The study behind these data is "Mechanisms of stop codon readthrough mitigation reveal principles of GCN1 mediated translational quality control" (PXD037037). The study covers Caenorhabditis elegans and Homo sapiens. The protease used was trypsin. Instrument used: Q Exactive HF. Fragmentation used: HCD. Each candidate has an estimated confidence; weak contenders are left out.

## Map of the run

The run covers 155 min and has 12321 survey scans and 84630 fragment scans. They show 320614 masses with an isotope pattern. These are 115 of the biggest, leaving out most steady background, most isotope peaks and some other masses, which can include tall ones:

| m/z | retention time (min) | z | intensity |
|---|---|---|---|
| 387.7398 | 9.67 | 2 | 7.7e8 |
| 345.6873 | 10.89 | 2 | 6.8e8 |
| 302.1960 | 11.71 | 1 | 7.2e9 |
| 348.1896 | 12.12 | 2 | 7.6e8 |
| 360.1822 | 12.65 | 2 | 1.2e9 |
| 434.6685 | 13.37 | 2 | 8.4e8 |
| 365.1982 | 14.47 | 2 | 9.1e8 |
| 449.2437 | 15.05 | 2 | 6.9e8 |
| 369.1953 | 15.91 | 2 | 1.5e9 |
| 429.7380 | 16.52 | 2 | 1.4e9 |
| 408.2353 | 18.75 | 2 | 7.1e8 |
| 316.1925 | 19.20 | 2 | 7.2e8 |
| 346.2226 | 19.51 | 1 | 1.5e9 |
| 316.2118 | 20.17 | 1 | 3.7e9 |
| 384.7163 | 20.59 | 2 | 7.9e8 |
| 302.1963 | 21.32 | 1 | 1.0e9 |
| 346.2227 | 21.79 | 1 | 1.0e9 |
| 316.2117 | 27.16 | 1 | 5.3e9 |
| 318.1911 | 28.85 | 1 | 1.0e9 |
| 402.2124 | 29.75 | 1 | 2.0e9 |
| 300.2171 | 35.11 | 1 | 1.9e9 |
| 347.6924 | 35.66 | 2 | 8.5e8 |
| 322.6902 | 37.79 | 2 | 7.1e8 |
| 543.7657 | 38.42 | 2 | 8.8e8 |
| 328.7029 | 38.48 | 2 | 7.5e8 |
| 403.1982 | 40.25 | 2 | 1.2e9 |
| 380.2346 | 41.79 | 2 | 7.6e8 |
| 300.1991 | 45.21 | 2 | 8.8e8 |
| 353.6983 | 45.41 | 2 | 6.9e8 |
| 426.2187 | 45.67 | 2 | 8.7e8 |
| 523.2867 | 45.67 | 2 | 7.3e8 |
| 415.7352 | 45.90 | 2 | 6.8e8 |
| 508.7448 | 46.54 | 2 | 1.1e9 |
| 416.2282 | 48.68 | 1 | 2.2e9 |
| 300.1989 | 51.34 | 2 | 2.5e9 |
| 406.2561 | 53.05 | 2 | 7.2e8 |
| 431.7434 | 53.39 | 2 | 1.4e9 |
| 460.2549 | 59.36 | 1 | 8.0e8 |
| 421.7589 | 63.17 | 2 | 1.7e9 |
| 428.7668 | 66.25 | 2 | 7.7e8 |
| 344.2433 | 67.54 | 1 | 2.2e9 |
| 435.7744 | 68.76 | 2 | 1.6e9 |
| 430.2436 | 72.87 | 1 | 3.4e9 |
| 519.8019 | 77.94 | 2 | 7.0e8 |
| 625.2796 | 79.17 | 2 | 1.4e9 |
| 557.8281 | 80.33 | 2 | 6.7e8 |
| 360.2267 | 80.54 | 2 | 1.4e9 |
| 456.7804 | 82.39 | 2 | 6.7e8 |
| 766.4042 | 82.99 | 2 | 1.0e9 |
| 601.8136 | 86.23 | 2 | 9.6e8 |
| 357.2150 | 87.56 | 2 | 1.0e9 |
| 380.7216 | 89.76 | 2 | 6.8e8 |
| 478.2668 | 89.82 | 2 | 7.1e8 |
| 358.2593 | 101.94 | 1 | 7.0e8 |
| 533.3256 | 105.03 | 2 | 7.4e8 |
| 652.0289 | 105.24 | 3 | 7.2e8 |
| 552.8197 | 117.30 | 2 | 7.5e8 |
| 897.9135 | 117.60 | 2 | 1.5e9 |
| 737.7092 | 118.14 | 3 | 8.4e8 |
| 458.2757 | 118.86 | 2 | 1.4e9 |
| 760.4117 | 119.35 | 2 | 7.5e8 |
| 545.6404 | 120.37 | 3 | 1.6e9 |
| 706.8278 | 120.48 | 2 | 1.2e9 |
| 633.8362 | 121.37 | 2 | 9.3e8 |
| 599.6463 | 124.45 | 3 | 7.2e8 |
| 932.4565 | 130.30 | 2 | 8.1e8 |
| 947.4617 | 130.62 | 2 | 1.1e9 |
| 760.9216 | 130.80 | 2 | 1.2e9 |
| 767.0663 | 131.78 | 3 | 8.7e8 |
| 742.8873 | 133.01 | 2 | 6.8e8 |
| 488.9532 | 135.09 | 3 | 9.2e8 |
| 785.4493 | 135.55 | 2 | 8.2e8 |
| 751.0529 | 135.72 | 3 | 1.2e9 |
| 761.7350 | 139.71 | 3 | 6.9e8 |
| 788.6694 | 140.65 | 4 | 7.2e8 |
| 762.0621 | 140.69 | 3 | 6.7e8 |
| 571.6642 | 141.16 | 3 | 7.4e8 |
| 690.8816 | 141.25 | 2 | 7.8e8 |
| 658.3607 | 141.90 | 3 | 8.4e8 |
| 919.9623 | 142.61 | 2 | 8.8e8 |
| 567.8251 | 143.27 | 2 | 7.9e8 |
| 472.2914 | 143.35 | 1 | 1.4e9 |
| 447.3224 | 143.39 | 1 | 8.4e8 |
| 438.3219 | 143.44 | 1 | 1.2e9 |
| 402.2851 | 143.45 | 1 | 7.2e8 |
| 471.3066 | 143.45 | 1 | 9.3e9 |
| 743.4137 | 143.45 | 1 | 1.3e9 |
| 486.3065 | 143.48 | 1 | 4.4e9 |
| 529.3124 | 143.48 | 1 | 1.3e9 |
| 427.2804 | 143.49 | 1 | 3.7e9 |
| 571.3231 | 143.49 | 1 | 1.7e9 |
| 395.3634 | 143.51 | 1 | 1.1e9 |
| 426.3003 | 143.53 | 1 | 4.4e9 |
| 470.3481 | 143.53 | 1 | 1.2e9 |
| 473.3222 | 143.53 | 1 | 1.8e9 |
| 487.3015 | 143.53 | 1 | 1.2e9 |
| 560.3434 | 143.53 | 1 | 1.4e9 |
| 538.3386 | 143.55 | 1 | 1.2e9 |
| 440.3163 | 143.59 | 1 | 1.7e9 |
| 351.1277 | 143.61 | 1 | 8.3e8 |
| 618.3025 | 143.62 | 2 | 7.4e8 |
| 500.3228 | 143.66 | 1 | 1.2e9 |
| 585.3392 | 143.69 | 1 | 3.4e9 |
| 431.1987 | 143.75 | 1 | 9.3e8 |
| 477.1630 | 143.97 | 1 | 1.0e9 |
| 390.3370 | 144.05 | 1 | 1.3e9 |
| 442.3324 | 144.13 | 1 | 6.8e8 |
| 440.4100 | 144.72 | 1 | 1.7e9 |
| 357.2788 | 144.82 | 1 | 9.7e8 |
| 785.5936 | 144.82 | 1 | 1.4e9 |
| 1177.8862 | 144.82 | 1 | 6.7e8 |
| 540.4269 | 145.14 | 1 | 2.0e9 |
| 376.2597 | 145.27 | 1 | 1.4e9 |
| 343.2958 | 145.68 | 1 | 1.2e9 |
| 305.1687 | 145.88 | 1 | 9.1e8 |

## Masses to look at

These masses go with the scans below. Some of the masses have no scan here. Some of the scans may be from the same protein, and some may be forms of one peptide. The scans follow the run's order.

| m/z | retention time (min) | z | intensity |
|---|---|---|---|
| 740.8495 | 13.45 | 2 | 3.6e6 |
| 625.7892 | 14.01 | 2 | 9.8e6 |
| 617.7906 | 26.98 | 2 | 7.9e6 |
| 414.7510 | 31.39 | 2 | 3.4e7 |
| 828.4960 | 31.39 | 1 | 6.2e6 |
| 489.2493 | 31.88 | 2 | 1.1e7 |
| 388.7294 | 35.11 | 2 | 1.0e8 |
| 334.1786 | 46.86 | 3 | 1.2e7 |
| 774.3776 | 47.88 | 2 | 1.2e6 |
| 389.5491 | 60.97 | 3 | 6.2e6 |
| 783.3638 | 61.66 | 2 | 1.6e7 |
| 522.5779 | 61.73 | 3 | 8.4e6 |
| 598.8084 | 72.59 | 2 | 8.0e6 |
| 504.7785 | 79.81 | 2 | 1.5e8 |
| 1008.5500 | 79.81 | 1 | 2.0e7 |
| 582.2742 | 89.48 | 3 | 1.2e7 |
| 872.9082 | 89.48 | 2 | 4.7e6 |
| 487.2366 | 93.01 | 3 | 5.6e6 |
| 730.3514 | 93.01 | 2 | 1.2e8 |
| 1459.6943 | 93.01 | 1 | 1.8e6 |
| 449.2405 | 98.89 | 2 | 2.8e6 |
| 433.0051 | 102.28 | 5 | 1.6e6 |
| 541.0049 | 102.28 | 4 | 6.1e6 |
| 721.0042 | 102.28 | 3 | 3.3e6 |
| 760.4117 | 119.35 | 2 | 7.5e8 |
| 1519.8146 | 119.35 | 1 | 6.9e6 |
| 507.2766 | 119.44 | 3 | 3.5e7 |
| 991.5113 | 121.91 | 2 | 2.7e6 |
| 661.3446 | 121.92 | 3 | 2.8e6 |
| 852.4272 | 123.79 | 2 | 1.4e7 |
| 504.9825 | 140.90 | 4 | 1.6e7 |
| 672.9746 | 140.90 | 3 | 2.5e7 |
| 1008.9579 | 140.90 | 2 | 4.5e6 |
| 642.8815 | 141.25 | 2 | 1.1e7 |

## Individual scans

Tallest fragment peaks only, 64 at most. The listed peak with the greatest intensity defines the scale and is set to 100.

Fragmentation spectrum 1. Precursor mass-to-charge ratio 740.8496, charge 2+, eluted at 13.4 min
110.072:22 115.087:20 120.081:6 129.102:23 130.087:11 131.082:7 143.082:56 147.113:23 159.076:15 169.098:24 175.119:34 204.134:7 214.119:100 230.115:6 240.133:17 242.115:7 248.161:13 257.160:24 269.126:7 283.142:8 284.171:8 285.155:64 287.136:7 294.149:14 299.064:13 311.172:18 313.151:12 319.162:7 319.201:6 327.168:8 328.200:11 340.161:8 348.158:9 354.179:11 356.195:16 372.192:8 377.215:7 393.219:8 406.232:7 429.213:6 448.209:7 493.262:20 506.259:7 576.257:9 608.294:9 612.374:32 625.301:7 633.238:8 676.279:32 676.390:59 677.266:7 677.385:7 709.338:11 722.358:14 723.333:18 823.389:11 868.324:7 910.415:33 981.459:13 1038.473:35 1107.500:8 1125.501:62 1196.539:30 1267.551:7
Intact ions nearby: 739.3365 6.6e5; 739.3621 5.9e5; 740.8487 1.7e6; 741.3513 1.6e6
Ions assigned: 147.113 [y_1], 248.161 [y_2], 319.201 [y_3], 406.232 [y_4], 493.262 [y_5], 608.294 [y_6], 709.338 [y_7], 823.389 [y_8], 910.415 [y_9], 981.459 [y_10], 1038.473 [y_11], 1125.501 [y_12], 1196.539 [y_13], 143.082 [b_2], 214.119 [b_3], 285.155 [b_4], 356.195 [b_5], 129.102 [y_1-H2O], 130.087 [y_1-NH3], 1107.500 [y_12-H2O], 115.087 [a_2], 257.160 [a_4], 328.200 [a_5], 131.082 [int AS-CO], 159.076 [int AS], 230.115 [int AAS], 287.136 [int AASG]
Assignment: AAAAASGASNTDSSATK, 99%
Source protein: Vesicle-fusing ATPase (nsf-1, Q94392)

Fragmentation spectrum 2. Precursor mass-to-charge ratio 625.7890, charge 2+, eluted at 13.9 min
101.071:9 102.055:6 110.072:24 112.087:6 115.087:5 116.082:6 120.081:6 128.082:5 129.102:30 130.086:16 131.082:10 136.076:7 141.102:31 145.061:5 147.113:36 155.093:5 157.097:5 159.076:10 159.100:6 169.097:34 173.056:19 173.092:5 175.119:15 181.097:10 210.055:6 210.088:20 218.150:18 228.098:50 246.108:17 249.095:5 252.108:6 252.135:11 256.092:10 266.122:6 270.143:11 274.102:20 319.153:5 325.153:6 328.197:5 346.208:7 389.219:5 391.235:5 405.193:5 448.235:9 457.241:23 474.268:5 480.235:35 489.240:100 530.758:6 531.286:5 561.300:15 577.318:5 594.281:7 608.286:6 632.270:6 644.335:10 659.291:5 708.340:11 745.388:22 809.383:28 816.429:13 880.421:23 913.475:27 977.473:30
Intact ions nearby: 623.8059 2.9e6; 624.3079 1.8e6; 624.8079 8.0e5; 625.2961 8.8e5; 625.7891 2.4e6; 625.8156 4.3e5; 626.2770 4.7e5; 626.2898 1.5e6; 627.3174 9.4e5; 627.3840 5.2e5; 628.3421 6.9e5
Ions assigned: 147.113 [y_1], 218.150 [y_2], 346.208 [y_3], 474.268 [y_4], 561.300 [y_5], 708.340 [y_6], 809.383 [y_7], 405.193 [y_7^2], 880.421 [y_8], 977.473 [y_9], 489.240 [y_9^2], 173.056 [b_2], 274.102 [b_3], 129.102 [y_1-H2O], 130.086 [y_1-NH3], 328.197 [y_3-H2O], 457.241 [y_4-NH3], 644.335 [y_6-CH4SO], 745.388 [y_7-CH4SO], 913.475 [y_9-CH4SO], 480.235 [y_9-H2O^2], 530.758 [y_10-H2O^2], 256.092 [b_3-H2O], 145.061 [a_2], 246.108 [a_3], 131.082 [int GT-CO], 141.102 [int PA-CO], 159.076 [int GT], 169.097 [int PA], 173.092 [int AT], 252.135 [int TPA-H2O], 270.143 [int TPA], 632.270 [int PATM[Oxidation]SQ], 101.071 [immonium Q]
Assignment: DGTPATM[Oxidation]SQQAK, 99%
Source protein: Cytochrome c domain-containing protein (cyc-1, Q18853)

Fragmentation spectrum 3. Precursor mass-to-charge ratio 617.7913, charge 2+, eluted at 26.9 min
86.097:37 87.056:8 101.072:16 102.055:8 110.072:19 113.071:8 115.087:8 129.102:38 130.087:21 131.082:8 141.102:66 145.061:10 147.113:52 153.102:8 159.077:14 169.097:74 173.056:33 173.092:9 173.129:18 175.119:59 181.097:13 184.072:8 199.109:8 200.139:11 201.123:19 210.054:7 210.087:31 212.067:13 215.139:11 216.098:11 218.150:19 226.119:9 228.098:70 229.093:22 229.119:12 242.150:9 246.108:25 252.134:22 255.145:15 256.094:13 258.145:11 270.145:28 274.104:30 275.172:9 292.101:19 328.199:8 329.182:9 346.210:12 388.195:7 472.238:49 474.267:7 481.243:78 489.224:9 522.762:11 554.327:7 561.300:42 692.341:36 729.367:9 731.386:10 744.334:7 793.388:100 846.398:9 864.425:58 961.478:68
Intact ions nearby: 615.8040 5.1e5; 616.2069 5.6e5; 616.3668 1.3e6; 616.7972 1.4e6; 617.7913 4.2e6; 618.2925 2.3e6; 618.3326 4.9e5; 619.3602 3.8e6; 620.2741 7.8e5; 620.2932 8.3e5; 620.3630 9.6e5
Compared with scan 2, the neutral mass is about 16.00 Da lighter. The peaks in common include scan 2's b_2, b_3, y_1, y_2, y_3, y_4 and y_5. Moved by the same mass, divided by the ion's charge: that scan's y_6 to 692.341, y_7 to 793.388, y_8 to 864.425, y_9 to 961.478, y_9^2 to 481.243.
Ions assigned: 147.113 [y_1], 218.150 [y_2], 346.210 [y_3], 474.267 [y_4], 561.300 [y_5], 692.341 [y_6], 793.388 [y_7], 864.425 [y_8], 961.478 [y_9], 481.243 [y_9^2], 173.056 [b_2], 274.104 [b_3], 129.102 [y_1-H2O], 130.087 [y_1-NH3], 200.139 [y_2-H2O], 201.123 [y_2-NH3], 328.199 [y_3-H2O], 329.182 [y_3-NH3], 388.195 [y_7-H2O^2], 472.238 [y_9-H2O^2], 522.762 [y_10-H2O^2], 256.094 [b_3-H2O], 145.061 [a_2], 246.108 [a_3], 131.082 [int GT-CO], 141.102 [int PA-CO], 159.077 [int GT], 169.097 [int PA], 173.092 [int AT], 181.097 [int TP-H2O], 199.109 [int TP], 216.098 [int SQ], 252.134 [int TPA-H2O], 270.145 [int TPA], 101.072 [immonium Q]
Assignment: DGTPATMSQQAK, 99%
Source protein: Cytochrome c domain-containing protein (cyc-1, Q18853)

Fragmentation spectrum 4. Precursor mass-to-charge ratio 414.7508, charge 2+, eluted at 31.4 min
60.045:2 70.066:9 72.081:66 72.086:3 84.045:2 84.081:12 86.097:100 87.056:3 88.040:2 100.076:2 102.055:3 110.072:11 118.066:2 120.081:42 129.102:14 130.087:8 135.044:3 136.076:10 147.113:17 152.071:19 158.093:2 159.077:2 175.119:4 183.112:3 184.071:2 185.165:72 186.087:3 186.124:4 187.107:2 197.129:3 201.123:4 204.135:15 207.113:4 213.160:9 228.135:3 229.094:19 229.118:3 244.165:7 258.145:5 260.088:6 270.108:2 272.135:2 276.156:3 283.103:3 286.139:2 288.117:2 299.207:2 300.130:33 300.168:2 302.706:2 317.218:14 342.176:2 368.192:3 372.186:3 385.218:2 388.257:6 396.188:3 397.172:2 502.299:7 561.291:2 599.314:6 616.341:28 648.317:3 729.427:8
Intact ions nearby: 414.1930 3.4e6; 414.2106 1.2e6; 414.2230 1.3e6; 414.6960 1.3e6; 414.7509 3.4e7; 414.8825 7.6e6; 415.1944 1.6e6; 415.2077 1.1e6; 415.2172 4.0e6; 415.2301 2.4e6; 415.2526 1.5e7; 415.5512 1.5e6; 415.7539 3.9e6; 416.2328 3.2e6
Ions assigned: 147.113 [y_1], 204.135 [y_2], 317.218 [y_3], 388.257 [y_4], 502.299 [y_5], 616.341 [y_6], 729.427 [y_7], 213.160 [b_2], 129.102 [y_1-H2O], 130.087 [y_1-NH3], 186.124 [y_2-H2O], 187.107 [y_2-NH3], 599.314 [y_6-NH3], 185.165 [a_2], 299.207 [a_3], 158.093 [int NA-CO], 186.087 [int NA], 228.135 [int IN], 229.094 [int NN], 300.130 [int NNA], 342.176 [int INN], 72.081 [immonium V], 84.081 [immonium K-NH3], 86.097 [immonium L/I], 87.056 [immonium N]
Assignment: VINNALGK, 99%
Source protein: CUB domain-containing protein (CELE_H34I24.2, O76672)

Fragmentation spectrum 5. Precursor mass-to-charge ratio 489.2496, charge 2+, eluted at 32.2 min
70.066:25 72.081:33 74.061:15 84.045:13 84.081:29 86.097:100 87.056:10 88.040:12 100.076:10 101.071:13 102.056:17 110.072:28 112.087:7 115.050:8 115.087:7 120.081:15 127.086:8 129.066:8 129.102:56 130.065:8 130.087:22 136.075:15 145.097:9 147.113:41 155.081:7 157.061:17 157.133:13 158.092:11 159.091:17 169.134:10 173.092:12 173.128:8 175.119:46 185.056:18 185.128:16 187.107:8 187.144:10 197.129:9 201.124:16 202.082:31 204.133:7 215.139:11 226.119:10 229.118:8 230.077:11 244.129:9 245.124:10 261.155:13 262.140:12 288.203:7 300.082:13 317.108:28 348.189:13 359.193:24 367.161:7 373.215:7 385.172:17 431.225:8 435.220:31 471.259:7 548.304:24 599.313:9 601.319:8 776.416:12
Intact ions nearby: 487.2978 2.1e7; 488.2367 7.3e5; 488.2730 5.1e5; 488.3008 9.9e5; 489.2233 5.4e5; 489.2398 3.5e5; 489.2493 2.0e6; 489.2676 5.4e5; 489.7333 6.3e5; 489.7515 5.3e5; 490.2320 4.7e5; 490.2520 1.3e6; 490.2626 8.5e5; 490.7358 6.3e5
Ions assigned: 147.113 [y_1], 261.155 [y_2], 348.189 [y_3], 435.220 [y_4], 548.304 [y_5], 776.416 [y_7], 202.082 [b_2], 317.108 [b_3], 129.102 [y_1-H2O], 130.087 [y_1-NH3], 244.129 [y_2-NH3], 185.056 [b_2-NH3], 300.082 [b_3-NH3], 84.081 [immonium K-NH3], 86.097 [immonium L/I], 87.056 [immonium N], 88.040 [immonium D]
Assignment: SNDLLSSNK, 99%
Source protein: legumain (lgmn-1, G5EBF4)

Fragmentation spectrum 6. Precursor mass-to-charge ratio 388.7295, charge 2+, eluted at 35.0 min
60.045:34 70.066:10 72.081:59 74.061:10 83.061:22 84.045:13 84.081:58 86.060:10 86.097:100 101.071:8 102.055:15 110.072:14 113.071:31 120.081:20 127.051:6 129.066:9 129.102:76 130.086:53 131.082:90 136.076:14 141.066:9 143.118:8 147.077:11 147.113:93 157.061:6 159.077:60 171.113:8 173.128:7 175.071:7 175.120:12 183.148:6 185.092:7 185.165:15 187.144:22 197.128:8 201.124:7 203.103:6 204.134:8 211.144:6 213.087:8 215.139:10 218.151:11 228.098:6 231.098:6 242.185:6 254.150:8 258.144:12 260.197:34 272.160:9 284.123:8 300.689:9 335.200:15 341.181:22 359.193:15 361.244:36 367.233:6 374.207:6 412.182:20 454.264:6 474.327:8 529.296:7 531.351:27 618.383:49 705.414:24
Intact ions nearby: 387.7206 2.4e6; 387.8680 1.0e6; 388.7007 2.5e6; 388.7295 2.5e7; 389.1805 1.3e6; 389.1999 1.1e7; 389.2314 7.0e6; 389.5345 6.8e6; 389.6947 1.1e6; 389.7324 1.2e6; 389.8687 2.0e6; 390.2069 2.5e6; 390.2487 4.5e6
Ions assigned: no assignments
Assignment: unknown

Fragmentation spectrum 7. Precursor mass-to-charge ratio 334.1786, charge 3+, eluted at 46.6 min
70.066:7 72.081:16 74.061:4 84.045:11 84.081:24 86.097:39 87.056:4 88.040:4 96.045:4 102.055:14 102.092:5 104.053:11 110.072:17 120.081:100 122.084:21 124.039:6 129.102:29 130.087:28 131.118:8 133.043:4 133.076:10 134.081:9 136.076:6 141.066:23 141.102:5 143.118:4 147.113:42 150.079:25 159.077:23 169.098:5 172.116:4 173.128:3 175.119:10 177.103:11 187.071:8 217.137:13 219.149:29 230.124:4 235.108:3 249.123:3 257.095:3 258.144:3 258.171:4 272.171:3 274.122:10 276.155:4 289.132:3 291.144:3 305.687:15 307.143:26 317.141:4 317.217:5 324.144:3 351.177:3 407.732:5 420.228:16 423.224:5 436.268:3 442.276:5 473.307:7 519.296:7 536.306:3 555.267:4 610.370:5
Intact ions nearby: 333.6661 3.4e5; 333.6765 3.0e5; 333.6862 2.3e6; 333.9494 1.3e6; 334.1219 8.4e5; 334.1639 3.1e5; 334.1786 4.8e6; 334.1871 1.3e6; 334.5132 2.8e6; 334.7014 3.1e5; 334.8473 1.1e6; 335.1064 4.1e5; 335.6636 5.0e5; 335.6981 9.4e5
Ions assigned: 147.113 [y_1], 74.061 [y_1^2], 317.217 [y_3], 473.307 [y_5], 610.370 [y_6], 305.687 [y_6^2], 407.732 [y_8^2], 187.071 [b_2], 129.102 [y_1-H2O], 130.087 [y_1-NH3], 159.077 [a_2], 351.177 [int HGVG], 72.081 [immonium V], 84.045 [immonium E-H2O], 84.081 [immonium K-NH3], 86.097 [immonium L/I], 102.055 [immonium E], 110.072 [immonium H], 120.081 [immonium F]
Assignment: GEGFHGVGIK, 98%
Source protein: Vesicle-fusing ATPase (nsf-1, Q94392)

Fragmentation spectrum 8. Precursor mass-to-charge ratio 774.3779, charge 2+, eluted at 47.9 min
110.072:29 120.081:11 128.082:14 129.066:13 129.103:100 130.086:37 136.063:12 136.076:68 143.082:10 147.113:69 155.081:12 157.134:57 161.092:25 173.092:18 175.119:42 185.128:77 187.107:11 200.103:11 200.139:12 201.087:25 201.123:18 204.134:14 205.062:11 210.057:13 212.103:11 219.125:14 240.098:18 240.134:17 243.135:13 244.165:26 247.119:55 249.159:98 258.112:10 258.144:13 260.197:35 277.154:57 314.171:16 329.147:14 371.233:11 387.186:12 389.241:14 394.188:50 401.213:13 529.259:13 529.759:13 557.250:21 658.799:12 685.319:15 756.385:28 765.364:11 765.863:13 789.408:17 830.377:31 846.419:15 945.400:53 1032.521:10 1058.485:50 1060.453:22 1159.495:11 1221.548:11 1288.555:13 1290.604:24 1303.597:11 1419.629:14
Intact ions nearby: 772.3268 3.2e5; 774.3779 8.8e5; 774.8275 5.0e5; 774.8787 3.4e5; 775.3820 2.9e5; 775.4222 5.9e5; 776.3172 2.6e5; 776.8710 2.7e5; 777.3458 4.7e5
Ions assigned: 147.113 [y_1], 260.197 [y_2], 389.241 [y_3], 846.419 [y_7], 1032.521 [y_9], 1290.604 [y_11], 1419.629 [y_12], 258.144 [b_2], 387.186 [b_3], 1060.453 [b_9], 1159.495 [b_10], 1288.555 [b_11], 129.103 [y_1-H2O], 130.086 [y_1-NH3], 371.233 [y_3-H2O], 240.134 [b_2-H2O], 765.364 [precursor-H2O^2], 765.863 [precursor-NH3^2], 329.147 [int VND]
Assignment: KEEESVNDEVELK, 99%
Source protein: WW domain-containing protein ZK1098.1 (prp-40, P34600)

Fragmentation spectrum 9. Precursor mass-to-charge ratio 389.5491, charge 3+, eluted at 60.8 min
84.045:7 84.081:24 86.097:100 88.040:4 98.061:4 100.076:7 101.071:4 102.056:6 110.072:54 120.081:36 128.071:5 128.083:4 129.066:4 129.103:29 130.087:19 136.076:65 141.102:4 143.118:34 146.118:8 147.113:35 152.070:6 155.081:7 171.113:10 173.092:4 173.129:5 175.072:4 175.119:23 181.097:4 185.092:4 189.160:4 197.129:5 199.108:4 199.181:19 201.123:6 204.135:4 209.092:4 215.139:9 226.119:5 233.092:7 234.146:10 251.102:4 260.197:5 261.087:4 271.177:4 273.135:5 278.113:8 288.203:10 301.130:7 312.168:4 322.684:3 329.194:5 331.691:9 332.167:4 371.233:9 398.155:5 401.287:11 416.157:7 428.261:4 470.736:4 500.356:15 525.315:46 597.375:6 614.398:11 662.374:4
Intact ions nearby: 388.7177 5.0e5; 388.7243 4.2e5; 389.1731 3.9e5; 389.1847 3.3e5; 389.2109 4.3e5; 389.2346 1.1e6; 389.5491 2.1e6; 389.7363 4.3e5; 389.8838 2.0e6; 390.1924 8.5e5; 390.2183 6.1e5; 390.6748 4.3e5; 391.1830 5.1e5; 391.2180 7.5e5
Ions assigned: 175.119 [y_1], 329.194 [y_3], 428.261 [y_4], 525.315 [y_5], 662.374 [y_6], 331.691 [y_6^2], 470.736 [y_8^2], 312.168 [y_3-NH3], 199.181 [a_2], 155.081 [int GP], 197.129 [int PV], 273.135 [int YH-CO], 301.130 [int YH], 416.157 [int DYH], 86.097 [immonium L/I], 88.040 [immonium D], 110.072 [immonium H], 136.076 [immonium Y]
Assignment: LIDYHPVGPR, 99%
Source protein: Vesicle-fusing ATPase (nsf-1, Q94392)

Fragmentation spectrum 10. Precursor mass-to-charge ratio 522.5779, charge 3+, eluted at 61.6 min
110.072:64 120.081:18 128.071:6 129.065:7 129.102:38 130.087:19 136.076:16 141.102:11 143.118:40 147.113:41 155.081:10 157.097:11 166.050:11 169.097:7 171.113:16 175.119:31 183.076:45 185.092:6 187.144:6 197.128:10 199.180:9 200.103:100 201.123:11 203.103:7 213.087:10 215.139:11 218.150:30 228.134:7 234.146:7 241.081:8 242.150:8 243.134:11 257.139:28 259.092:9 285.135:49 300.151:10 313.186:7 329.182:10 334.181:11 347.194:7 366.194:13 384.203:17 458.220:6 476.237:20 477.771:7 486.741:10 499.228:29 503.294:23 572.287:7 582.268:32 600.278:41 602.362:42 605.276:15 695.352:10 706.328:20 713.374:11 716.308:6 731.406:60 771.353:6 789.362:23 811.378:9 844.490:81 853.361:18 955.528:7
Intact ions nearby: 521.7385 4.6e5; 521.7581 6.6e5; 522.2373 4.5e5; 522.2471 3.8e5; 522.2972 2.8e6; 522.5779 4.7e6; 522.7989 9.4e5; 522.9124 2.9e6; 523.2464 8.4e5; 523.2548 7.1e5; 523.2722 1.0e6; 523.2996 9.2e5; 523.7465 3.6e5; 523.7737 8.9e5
Ions assigned: 147.113 [y_1], 218.150 [y_2], 347.194 [y_3], 476.237 [y_4], 605.276 [y_5], 706.328 [y_6], 853.361 [y_7], 285.135 [b_2], 384.203 [b_3], 499.228 [b_4], 600.278 [b_5], 129.102 [y_1-H2O], 130.087 [y_1-NH3], 201.123 [y_2-NH3], 329.182 [y_3-H2O], 458.220 [y_4-H2O], 789.362 [y_7-CH4SO], 366.194 [b_3-H2O], 582.268 [b_5-H2O], 695.352 [b_6-H2O], 257.139 [a_2], 572.287 [a_5], 187.144 [int TI-CO], 197.128 [int TI-H2O], 215.139 [int TI], 241.081 [int EE-H2O], 259.092 [int EE], 110.072 [immonium H], 120.081 [immonium F]
Assignment: HFVDTIM[Oxidation]TEEEAK, 99%
Source protein: Cytochrome c domain-containing protein (cyc-1, Q18853)

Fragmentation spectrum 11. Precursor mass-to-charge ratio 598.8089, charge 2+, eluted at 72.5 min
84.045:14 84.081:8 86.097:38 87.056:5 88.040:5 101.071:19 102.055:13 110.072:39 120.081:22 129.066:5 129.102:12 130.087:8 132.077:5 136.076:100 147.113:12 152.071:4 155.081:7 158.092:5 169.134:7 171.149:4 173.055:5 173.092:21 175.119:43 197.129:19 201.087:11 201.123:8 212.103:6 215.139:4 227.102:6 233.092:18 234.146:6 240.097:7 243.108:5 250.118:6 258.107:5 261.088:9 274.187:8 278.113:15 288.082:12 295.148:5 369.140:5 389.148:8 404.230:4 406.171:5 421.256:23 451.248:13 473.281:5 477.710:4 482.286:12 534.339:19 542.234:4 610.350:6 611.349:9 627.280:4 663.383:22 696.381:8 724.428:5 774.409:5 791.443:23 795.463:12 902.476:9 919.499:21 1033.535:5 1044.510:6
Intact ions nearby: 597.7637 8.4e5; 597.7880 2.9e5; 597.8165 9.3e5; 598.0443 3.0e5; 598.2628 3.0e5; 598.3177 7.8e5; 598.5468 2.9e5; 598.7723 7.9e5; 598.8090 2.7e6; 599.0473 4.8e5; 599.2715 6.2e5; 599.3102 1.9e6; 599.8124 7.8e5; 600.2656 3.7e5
Ions assigned: 175.119 [y_1], 274.187 [y_2], 421.256 [y_3], 534.339 [y_4], 663.383 [y_5], 791.443 [y_6], 919.499 [y_7], 1033.535 [y_8], 278.113 [b_2], 406.171 [b_3], 158.092 [y_1-NH3], 404.230 [y_3-NH3], 774.409 [y_6-NH3], 902.476 [y_7-NH3], 451.248 [y_7-H2O^2], 261.088 [b_2-NH3], 389.148 [b_3-NH3], 250.118 [a_2], 240.097 [int QE-H2O], 243.108 [int NQ], 258.107 [int QE], 84.045 [immonium E-H2O], 86.097 [immonium L/I], 87.056 [immonium N], 101.071 [immonium Q], 102.055 [immonium E], 120.081 [immonium F], 136.076 [immonium Y]
Assignment: YNQQEIFVR, 99%
Source protein: Intestinal acid PHOsphatase (pho-4, Q22525)

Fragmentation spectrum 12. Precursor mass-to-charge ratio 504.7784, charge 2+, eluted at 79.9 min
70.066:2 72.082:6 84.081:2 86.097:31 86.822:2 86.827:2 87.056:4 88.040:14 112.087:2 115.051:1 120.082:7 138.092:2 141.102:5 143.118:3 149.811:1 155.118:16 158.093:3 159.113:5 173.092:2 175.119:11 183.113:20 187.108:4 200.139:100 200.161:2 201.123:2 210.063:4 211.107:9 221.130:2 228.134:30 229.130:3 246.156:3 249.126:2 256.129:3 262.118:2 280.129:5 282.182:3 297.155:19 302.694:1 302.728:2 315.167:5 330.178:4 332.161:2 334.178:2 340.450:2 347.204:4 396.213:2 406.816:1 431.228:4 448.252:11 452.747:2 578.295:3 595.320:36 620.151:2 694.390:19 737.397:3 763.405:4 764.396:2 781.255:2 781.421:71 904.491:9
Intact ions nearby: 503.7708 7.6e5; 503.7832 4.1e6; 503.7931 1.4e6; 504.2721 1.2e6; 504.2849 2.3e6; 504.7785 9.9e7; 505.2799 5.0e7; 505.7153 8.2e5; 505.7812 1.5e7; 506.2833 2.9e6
Ions assigned: 175.119 [y_1], 246.156 [y_2], 347.204 [y_3], 448.252 [y_4], 595.320 [y_5], 694.390 [y_6], 781.421 [y_7], 228.134 [b_2], 315.167 [b_3], 763.405 [b_7], 158.093 [y_1-NH3], 229.130 [y_2-NH3], 330.178 [y_3-NH3], 431.228 [y_4-NH3], 578.295 [y_5-NH3], 764.396 [y_7-NH3], 211.107 [b_2-NH3], 297.155 [b_3-H2O], 87.056 [a_1], 200.139 [a_2], 159.113 [int SV-CO], 173.092 [int TA], 183.113 [int LS-H2O], 187.108 [int SV], 201.123 [int LS], 221.130 [int FT-CO], 249.126 [int FT], 334.178 [int SVF], 72.082 [immonium V], 86.097 [immonium L/I], 112.087 [immonium R-NH3], 120.082 [immonium F]
Assignment: NLSVFTTAR, 99%
Source protein: Large ribosomal subunit protein eL20 (rpl-18A, O44480)

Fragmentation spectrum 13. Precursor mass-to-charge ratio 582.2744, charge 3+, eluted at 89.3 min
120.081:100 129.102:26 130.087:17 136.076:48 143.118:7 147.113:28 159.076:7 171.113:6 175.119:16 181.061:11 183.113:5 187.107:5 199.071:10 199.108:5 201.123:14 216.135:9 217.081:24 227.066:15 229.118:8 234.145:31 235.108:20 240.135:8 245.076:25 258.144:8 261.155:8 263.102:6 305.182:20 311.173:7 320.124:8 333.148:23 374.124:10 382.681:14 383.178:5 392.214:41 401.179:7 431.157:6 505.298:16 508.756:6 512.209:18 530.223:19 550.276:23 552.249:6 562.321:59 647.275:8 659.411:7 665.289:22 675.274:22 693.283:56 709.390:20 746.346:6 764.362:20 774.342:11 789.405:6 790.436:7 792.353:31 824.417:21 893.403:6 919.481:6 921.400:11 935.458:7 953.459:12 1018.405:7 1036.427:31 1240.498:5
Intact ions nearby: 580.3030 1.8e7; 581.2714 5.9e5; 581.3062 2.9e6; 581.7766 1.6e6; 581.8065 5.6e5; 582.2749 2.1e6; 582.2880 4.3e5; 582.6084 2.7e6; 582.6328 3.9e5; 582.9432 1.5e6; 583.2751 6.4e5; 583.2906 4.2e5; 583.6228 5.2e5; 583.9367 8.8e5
Ions assigned: 147.113 [y_1], 234.145 [y_2], 305.182 [y_3], 392.214 [y_4], 505.298 [y_5], 562.321 [y_6], 709.390 [y_7], 824.417 [y_8], 953.459 [y_9], 245.076 [b_2], 401.179 [b_3], 530.223 [b_4], 693.283 [b_5], 792.353 [b_6], 921.400 [b_7], 1036.427 [b_8], 129.102 [y_1-H2O], 130.087 [y_1-NH3], 216.135 [y_2-H2O], 227.066 [b_2-H2O], 512.209 [b_4-H2O], 675.274 [b_5-H2O], 774.342 [b_6-H2O], 1018.405 [b_8-H2O], 217.081 [a_2], 665.289 [a_5], 764.362 [a_6], 893.403 [a_7], 143.118 [int GL-CO], 159.076 [int SA], 171.113 [int GL], 183.113 [int LS-H2O], 201.123 [int LS], 229.118 [int VE], 235.108 [int DF-CO], 240.135 [int GLS-H2O], 258.144 [int GLS], 263.102 [int DF], 320.124 [int DFG], 120.081 [immonium F], 136.076 [immonium Y]
Assignment: EDREYVEDFGLSASK, 99%
Source protein: legumain (lgmn-1, G5EBF4)

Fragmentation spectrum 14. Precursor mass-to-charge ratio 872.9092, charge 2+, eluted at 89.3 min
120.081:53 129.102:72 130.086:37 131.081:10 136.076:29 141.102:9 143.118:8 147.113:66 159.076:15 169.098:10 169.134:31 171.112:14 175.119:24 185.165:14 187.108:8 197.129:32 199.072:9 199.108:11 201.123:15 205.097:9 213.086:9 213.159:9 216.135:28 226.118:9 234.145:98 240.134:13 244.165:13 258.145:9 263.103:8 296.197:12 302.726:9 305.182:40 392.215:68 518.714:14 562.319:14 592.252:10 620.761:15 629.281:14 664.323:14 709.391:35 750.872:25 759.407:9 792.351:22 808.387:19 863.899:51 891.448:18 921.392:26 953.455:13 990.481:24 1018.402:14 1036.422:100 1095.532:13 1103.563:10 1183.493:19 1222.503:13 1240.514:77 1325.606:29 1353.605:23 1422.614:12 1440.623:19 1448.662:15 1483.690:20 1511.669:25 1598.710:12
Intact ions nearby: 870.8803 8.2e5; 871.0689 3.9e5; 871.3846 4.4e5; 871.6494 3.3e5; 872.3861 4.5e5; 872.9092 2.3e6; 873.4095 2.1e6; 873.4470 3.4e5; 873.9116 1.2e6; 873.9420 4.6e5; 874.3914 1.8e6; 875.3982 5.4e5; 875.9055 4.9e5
The same neutral mass as scan 13, in a different charge state and at about the same time. Recurring here: that scan's b_8, y_1, y_2, y_3, y_4, y_6, y_7 and y_9.
Ions assigned: 147.113 [y_1], 234.145 [y_2], 305.182 [y_3], 392.215 [y_4], 562.319 [y_6], 709.391 [y_7], 953.455 [y_9], 750.872 [y_13^2], 808.387 [y_14^2], 792.351 [b_6], 921.392 [b_7], 1036.422 [b_8], 518.714 [b_8^2], 1183.493 [b_9], 592.252 [b_9^2], 1240.514 [b_10], 620.761 [b_10^2], 1353.605 [b_11], 1440.623 [b_12], 1511.669 [b_13], 1598.710 [b_14], 129.102 [y_1-H2O], 130.086 [y_1-NH3], 216.135 [y_2-H2O], 1483.690 [y_13-NH3], 1018.402 [b_8-H2O], 1222.503 [b_10-H2O], 1422.614 [b_12-H2O], 1325.606 [a_11], 863.899 [precursor-H2O^2], 131.081 [int SA-CO], 143.118 [int GL-CO], 159.076 [int SA], 171.112 [int GL], 201.123 [int LS], 205.097 [int FG], 240.134 [int GLS-H2O], 258.145 [int GLS], 263.103 [int DF], 120.081 [immonium F], 136.076 [immonium Y]
Assignment: EDREYVEDFGLSASK, 99%
Source protein: legumain (lgmn-1, G5EBF4)

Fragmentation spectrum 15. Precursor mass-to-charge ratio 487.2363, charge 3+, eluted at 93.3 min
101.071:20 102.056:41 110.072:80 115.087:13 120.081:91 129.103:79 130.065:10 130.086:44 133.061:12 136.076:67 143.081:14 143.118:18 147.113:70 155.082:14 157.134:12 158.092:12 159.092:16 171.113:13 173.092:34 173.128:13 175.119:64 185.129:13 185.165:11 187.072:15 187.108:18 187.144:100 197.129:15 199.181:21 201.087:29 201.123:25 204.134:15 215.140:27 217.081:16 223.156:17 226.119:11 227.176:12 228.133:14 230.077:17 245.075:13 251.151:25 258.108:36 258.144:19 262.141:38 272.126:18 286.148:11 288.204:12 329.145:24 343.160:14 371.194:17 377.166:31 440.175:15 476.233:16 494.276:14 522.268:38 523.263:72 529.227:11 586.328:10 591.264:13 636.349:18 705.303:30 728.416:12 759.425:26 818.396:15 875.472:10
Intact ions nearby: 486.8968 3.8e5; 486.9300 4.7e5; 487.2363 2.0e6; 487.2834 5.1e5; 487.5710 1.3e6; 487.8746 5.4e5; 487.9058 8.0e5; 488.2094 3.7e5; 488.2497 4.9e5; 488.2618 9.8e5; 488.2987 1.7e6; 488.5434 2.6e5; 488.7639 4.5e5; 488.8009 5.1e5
Ions assigned: 147.113 [y_1], 262.141 [y_2], 377.166 [y_3], 476.233 [y_4], 591.264 [y_5], 705.303 [y_6], 818.396 [y_7], 201.087 [b_2], 272.126 [b_3], 343.160 [b_4], 529.227 [b_6], 129.103 [y_1-H2O], 130.086 [y_1-NH3], 440.175 [b_5-H2O], 173.092 [a_2], 258.108 [int AAD], 329.145 [int NDV], 371.194 [int ADAL], 102.056 [immonium E]
Assignment: AEAADALINDVDDK, 99%
Source protein: Cytochrome c domain-containing protein (cyc-1, Q18853)

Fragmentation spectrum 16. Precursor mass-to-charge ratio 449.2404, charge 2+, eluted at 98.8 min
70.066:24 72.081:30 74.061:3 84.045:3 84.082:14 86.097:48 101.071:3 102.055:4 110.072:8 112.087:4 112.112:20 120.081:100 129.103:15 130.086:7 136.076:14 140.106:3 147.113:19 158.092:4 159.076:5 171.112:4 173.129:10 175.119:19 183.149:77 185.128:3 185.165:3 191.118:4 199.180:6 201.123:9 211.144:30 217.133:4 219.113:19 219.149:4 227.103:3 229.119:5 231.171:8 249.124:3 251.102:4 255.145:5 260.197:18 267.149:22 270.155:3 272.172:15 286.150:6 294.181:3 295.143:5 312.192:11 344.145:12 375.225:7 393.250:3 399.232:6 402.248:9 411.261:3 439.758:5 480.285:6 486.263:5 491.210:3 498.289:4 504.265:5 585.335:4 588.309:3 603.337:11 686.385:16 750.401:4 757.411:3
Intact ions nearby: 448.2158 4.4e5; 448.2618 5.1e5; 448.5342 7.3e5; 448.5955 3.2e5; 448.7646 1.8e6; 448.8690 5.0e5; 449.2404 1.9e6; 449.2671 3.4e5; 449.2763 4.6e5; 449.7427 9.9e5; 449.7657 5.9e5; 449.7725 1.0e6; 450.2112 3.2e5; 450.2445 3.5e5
Ions assigned: 147.113 [y_1], 260.197 [y_2], 375.225 [y_3], 504.265 [y_4], 603.337 [y_5], 750.401 [y_6], 295.143 [b_2], 129.103 [y_1-H2O], 130.086 [y_1-NH3], 486.263 [y_4-H2O], 267.149 [a_2], 344.145 [int VED], 491.210 [int FVED], 72.081 [immonium V], 84.045 [immonium E-H2O], 84.082 [immonium K-NH3], 86.097 [immonium L/I], 102.055 [immonium E], 120.081 [immonium F]
Assignment: FFVEDLK, 99%
Source protein: WW domain-containing protein ZK1098.1 (prp-40, P34600)

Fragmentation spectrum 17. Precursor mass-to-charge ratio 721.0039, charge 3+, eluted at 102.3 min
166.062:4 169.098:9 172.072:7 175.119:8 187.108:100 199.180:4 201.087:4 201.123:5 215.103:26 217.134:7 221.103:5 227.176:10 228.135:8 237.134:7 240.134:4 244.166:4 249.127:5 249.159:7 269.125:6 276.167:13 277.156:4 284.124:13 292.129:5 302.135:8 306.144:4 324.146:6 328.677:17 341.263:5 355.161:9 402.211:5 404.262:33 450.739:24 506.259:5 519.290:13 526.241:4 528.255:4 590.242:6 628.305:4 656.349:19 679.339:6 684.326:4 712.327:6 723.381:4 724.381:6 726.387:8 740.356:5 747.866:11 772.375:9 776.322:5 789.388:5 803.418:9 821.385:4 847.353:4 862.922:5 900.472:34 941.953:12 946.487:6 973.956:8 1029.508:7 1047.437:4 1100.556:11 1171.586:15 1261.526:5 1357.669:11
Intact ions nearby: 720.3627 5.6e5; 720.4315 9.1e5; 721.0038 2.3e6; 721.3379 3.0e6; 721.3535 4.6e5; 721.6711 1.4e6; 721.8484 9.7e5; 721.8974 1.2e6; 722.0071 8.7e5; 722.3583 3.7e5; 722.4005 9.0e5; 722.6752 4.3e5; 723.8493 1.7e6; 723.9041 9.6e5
Ions assigned: 404.262 [y_3], 519.290 [y_4], 656.349 [y_5], 328.677 [y_5^2], 803.418 [y_6], 402.211 [y_6^2], 900.472 [y_7], 450.739 [y_7^2], 1029.508 [y_8], 1100.556 [y_9], 1171.586 [y_10], 1357.669 [y_11], 679.339 [y_11^2], 747.866 [y_12^2], 821.385 [y_13^2], 973.956 [y_16^2], 215.103 [b_2], 302.135 [b_3], 1261.526 [b_11], 506.259 [y_8-H2O^2], 789.388 [y_13-CH4SO^2], 941.953 [y_16-CH4SO^2], 284.124 [b_3-H2O], 355.161 [b_4-H2O], 187.108 [a_2], 201.087 [int AE], 306.144 [int SAF], 324.146 [int HW]
Assignment: DVSAFM[Oxidation]HWAAEPFHDTRK, 99%
Source protein: Cytochrome c domain-containing protein (cyc-1, Q18853)

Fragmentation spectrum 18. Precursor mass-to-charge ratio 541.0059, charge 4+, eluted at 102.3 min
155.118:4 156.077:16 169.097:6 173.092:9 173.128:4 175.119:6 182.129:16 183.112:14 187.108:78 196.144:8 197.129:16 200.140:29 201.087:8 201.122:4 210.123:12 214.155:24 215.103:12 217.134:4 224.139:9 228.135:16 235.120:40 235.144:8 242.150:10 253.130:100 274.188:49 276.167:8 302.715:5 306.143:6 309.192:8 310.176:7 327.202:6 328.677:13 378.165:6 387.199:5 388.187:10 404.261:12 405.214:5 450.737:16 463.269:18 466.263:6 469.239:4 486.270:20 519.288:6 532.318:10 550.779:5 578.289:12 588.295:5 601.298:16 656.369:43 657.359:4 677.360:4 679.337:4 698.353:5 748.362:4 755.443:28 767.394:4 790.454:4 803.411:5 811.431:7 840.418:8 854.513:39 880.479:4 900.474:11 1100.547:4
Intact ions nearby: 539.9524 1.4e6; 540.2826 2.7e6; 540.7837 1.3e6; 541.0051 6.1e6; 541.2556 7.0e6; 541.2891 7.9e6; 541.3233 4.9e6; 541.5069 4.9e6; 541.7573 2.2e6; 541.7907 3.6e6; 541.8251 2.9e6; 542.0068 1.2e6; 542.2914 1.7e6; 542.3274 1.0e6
Same neutral mass as scan 17, at another charge and at about the same time. The peaks in common include scan 17's y_3, y_4, y_5^2, y_6, y_7, y_7^2, y_9 and y_11^2.
Ions assigned: 404.261 [y_3], 519.288 [y_4], 328.677 [y_5^2], 803.411 [y_6], 900.474 [y_7], 450.737 [y_7^2], 1100.547 [y_9], 550.779 [y_9^2], 679.337 [y_11^2], 215.103 [b_2], 187.108 [a_2]
Assignment: DVSAFM[Oxidation]HWAAEPFHDTRK, 90%
Source protein: Cytochrome c domain-containing protein (cyc-1, Q18853)

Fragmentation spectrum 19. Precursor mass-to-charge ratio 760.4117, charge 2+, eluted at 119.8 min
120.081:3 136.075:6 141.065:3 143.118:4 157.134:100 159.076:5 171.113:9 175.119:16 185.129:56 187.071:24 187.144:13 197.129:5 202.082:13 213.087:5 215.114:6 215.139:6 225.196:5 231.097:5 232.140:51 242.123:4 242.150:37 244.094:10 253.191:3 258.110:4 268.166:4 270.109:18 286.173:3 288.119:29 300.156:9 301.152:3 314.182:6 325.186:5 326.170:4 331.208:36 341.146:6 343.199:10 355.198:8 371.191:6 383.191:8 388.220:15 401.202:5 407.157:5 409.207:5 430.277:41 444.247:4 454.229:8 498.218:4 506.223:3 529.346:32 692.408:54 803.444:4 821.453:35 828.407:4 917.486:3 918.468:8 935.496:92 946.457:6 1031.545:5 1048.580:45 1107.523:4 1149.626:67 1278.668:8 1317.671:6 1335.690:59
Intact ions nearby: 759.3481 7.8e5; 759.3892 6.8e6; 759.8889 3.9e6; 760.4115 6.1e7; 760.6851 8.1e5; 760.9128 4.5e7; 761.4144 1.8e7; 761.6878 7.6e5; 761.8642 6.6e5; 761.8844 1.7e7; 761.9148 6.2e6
Ions assigned: 175.119 [y_1], 232.140 [y_2], 331.208 [y_3], 430.277 [y_4], 529.346 [y_5], 692.408 [y_6], 821.453 [y_7], 935.496 [y_8], 1048.580 [y_9], 1149.626 [y_10], 1278.668 [y_11], 1335.690 [y_12], 185.129 [b_2], 242.150 [b_3], 371.191 [b_4], 828.407 [b_8], 215.114 [y_2-NH3], 314.182 [y_3-NH3], 803.444 [y_7-H2O], 917.486 [y_8-H2O], 918.468 [y_8-NH3], 1031.545 [y_9-NH3], 1317.671 [y_12-H2O], 454.229 [b_5-H2O], 157.134 [a_2], 343.199 [a_4], 143.118 [int LG-CO], 159.076 [int GE-CO], 171.113 [int LG], 187.071 [int GE], 187.144 [int TL-CO], 197.129 [int TL-H2O], 213.087 [int ET-H2O], 215.139 [int TL], 231.097 [int ET], 244.094 [int NE], 270.109 [int GET-H2O], 288.119 [int GET], 300.156 [int LGE], 401.202 [int LGET], 407.157 [int NEY], 506.223 [int NEYV], 136.075 [immonium Y]
Assignment: ALGETLNEYVVVGR, 99%
Source protein: Large ribosomal subunit protein eL20 (rpl-18A, O44480)

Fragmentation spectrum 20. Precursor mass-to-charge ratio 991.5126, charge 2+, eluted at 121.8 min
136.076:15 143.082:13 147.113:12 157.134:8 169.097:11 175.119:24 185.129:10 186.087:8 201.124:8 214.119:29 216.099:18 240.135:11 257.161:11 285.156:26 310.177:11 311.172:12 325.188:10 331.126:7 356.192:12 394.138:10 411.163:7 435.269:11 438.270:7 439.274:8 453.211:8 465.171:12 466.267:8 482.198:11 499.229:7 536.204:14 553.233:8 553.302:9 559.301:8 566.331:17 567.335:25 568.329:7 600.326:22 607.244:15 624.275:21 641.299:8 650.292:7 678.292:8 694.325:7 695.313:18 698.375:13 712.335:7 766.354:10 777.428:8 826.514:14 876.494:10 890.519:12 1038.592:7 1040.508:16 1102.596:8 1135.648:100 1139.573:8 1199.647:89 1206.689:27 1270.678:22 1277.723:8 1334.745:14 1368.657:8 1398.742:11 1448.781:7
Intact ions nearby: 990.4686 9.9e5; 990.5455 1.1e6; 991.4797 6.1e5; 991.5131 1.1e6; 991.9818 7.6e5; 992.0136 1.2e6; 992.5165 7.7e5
Ions assigned: 175.119 [y_1], 777.428 [y_7], 890.519 [y_8], 1102.596 [y_10], 1199.647 [y_11], 600.326 [y_11^2], 1270.678 [y_12], 1398.742 [y_14], 143.082 [b_2], 214.119 [b_3], 285.156 [b_4], 356.192 [b_5], 641.299 [b_8], 712.335 [b_9], 826.514 [y_8-CH4SO], 1038.592 [y_10-CH4SO], 1135.648 [y_11-CH4SO], 568.329 [y_11-CH4SO^2], 1206.689 [y_12-CH4SO], 1277.723 [y_13-CH4SO], 1334.745 [y_14-CH4SO], 1448.781 [y_15-CH4SO], 453.211 [b_6-NH3], 624.275 [b_8-NH3], 694.325 [b_9-H2O], 695.313 [b_9-NH3], 766.354 [b_10-NH3], 257.161 [a_4], 240.135 [int AAP]
Assignment: AAAAANNGAAPPDLSLM[Oxidation]ALAR, 99%
Source protein: Cytochrome c domain-containing protein (cyc-1, Q18853)

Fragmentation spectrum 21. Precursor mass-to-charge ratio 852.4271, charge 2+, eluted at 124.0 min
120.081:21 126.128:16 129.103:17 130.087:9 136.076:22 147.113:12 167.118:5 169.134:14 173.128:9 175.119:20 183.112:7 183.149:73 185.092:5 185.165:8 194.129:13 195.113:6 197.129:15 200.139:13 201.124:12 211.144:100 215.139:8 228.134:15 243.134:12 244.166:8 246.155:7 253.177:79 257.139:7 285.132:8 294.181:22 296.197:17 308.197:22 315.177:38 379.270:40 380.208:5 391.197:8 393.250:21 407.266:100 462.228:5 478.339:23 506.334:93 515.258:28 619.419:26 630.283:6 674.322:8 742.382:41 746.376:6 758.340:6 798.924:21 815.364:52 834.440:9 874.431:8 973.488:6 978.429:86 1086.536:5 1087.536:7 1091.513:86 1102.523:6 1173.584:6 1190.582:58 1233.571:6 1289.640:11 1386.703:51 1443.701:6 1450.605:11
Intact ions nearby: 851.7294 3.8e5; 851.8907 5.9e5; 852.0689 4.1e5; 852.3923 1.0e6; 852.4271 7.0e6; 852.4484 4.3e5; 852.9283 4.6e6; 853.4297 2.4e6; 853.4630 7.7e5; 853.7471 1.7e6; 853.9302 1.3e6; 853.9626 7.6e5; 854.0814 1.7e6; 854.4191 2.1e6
Ions assigned: 175.119 [y_1], 462.228 [y_4], 674.322 [y_6], 874.431 [y_8], 973.488 [y_9], 1102.523 [y_10], 1233.571 [y_11], 243.134 [b_2], 315.177 [y_3-H2O], 1443.701 [y_13-NH3], 215.139 [a_2]
Assignment: LEVQMEVSLPDETGR picked at isotope +1, 70%; else KIEFPM[Oxidation]PNEEARAR, 5%
Source protein: Vesicle-fusing ATPase (nsf-1, Q94392), if the peptide is right

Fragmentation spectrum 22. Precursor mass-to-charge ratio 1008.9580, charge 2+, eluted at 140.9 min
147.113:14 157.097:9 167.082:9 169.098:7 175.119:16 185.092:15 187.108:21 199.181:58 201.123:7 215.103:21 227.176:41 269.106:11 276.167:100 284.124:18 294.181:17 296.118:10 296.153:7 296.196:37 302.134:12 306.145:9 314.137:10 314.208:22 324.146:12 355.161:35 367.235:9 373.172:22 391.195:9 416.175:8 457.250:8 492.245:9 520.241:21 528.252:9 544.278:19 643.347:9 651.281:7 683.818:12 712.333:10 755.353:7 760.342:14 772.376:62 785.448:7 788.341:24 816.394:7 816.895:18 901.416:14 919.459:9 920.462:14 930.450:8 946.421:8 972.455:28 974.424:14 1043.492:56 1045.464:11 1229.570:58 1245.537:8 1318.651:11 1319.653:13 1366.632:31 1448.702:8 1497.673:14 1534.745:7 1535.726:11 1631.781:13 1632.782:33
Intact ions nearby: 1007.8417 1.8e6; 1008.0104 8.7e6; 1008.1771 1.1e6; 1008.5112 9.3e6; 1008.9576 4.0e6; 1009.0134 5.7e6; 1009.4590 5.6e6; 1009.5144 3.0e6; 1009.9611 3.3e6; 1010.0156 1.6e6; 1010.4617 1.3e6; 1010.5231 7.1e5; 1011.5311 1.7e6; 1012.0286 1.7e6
Ions assigned: 175.119 [y_1], 276.167 [y_2], 391.195 [y_3], 528.252 [y_4], 772.376 [y_6], 901.416 [y_7], 972.455 [y_8], 1043.492 [y_9], 1229.570 [y_10], 1366.632 [y_11], 683.818 [y_11^2], 1497.673 [y_12], 215.103 [b_2], 302.134 [b_3], 373.172 [b_4], 520.241 [b_5], 651.281 [b_6], 788.341 [b_7], 974.424 [b_8], 1045.464 [b_9], 1245.537 [b_11], 755.353 [y_6-NH3], 284.124 [b_3-H2O], 355.161 [b_4-H2O], 187.108 [a_2], 492.245 [a_5], 760.342 [a_7], 946.421 [a_8], 269.106 [int MH], 296.153 [int HW-CO], 306.145 [int SAF], 324.146 [int HW], 416.175 [int FMH]
Assignment: DVSAFMHWAAEPFHDTR, 99%
Source protein: Cytochrome c domain-containing protein (cyc-1, Q18853)
Probably mixed in: IISAPSEGGANVFEVSYFK, 2+, precursor 1008.01. Ions: 147.113 [y_1], 227.176 [b_2], 294.181 [y_2], 314.208 [b_3], 544.278 [y_4], 643.347 [y_5], 919.459 [y_7]

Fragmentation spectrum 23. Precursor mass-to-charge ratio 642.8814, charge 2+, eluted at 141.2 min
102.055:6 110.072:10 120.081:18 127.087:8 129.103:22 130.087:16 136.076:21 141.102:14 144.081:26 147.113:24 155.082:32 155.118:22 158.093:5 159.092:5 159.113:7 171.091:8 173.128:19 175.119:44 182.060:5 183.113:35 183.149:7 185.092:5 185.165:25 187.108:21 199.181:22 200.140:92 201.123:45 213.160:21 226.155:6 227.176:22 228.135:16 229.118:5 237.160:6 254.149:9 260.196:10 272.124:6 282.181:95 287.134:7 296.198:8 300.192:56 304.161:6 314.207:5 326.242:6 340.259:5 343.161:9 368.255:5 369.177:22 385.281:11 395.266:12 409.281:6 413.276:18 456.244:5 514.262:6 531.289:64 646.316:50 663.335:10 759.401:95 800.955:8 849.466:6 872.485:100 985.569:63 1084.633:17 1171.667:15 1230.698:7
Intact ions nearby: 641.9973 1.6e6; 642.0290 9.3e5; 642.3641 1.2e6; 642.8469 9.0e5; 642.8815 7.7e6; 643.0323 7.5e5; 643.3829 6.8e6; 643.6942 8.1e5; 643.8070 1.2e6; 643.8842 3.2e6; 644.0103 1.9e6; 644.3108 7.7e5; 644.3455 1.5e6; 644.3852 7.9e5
Ions assigned: 175.119 [y_1], 304.161 [y_2], 531.289 [y_4], 646.316 [y_5], 759.401 [y_6], 872.485 [y_7], 985.569 [y_8], 1084.633 [y_9], 1171.667 [y_10], 201.123 [b_2], 300.192 [b_3], 413.276 [b_4], 158.093 [y_1-NH3], 287.134 [y_2-NH3], 514.262 [y_4-NH3], 183.113 [b_2-H2O], 282.181 [b_3-H2O], 395.266 [b_4-H2O], 173.128 [a_2], 385.281 [a_4], 159.113 [int SV-CO], 185.165 [int VL-CO], 187.108 [int SV], 199.181 [int LL-CO], 200.140 [int NL-CO], 213.160 [int VL], 227.176 [int LL], 228.135 [int NL], 229.118 [int ID], 326.242 [int VLL], 340.259 [int LLI], 343.161 [int IDN], 456.244 [int LIDN], 102.055 [immonium E]
Assignment: LSVLLIDNLER, 99%
Source protein: Vesicle-fusing ATPase (nsf-1, Q94392)

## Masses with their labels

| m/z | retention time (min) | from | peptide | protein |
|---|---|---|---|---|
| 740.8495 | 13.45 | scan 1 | AAAAASGASNTDSSATK | nsf-1 |
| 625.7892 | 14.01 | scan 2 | DGTPATM[Oxidation]SQQAK | cyc-1 |
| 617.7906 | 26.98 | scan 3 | DGTPATMSQQAK | cyc-1 |
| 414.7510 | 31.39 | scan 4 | VINNALGK | CUB domain-containing protein (O76672) |
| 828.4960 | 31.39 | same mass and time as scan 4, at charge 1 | VINNALGK | CUB domain-containing protein (O76672) |
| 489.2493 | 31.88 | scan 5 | SNDLLSSNK | lgmn-1 |
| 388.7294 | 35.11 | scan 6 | unknown | - |
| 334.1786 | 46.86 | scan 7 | GEGFHGVGIK | nsf-1 |
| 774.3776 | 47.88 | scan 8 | KEEESVNDEVELK | prp-40 |
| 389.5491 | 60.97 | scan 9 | LIDYHPVGPR | nsf-1 |
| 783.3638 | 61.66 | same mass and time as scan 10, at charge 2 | HFVDTIM[Oxidation]TEEEAK | cyc-1 |
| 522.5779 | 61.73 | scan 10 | HFVDTIM[Oxidation]TEEEAK | cyc-1 |
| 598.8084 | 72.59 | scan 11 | YNQQEIFVR | pho-4 |
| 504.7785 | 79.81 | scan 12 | NLSVFTTAR | rpl-18A |
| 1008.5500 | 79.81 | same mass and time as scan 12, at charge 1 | NLSVFTTAR | rpl-18A |
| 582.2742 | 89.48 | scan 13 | EDREYVEDFGLSASK | lgmn-1 |
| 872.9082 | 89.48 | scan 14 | EDREYVEDFGLSASK | lgmn-1 |
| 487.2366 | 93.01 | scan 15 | AEAADALINDVDDK | cyc-1 |
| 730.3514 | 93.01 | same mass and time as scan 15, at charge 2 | AEAADALINDVDDK | cyc-1 |
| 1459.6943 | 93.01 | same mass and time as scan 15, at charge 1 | AEAADALINDVDDK | cyc-1 |
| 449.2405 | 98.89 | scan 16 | FFVEDLK | prp-40 |
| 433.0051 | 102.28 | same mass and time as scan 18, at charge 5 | DVSAFM[Oxidation]HWAAEPFHDTRK | cyc-1 |
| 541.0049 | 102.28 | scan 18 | DVSAFM[Oxidation]HWAAEPFHDTRK | cyc-1 |
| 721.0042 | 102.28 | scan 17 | DVSAFM[Oxidation]HWAAEPFHDTRK | cyc-1 |
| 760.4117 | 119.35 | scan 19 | ALGETLNEYVVVGR | rpl-18A |
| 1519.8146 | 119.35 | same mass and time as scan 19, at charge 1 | ALGETLNEYVVVGR | rpl-18A |
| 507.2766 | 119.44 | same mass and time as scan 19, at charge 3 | ALGETLNEYVVVGR | rpl-18A |
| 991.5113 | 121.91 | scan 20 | AAAAANNGAAPPDLSLM[Oxidation]ALAR | cyc-1 |
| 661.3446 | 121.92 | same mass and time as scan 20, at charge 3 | AAAAANNGAAPPDLSLM[Oxidation]ALAR | cyc-1 |
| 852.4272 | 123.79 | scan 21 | LEVQMEVSLPDETGR picked at isotope +1 (uncertain) | nsf-1, if the peptide is right |
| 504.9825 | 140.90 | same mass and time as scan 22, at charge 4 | DVSAFMHWAAEPFHDTR | cyc-1 |
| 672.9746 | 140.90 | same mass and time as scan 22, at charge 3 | DVSAFMHWAAEPFHDTR | cyc-1 |
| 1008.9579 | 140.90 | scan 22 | DVSAFMHWAAEPFHDTR | cyc-1 |
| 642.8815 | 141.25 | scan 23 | LSVLLIDNLER | nsf-1 |

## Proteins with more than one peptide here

- Scans 1, 7, 9 and 23: 4 peptides of Vesicle-fusing ATPase (nsf-1, Q94392). These scans cover residues 229-245, 674-694 and 781-790 of its 824 residues. Scan 21 may belong here too.
- Scans 2, 3, 10, 15, 17, 18, 20 and 22: 6 peptides of Cytochrome c domain-containing protein (cyc-1, Q18853). These scans cover residues 87-113, 136-156 and 209-238 of its 285 residues.
- Scans 5, 13 and 14: 2 peptides of legumain (lgmn-1, G5EBF4). These scans cover residues 303-317 and 338-346 of its 462 residues.
- Scans 8 and 16: 2 peptides of WW domain-containing protein ZK1098.1 (prp-40, P34600). These scans cover residues 212-224 and 498-504 of its 724 residues.
- Scans 12 and 19: 2 peptides of Large ribosomal subunit protein eL20 (rpl-18A, O44480). These scans cover residues 5-18 and 166-174 of its 180 residues.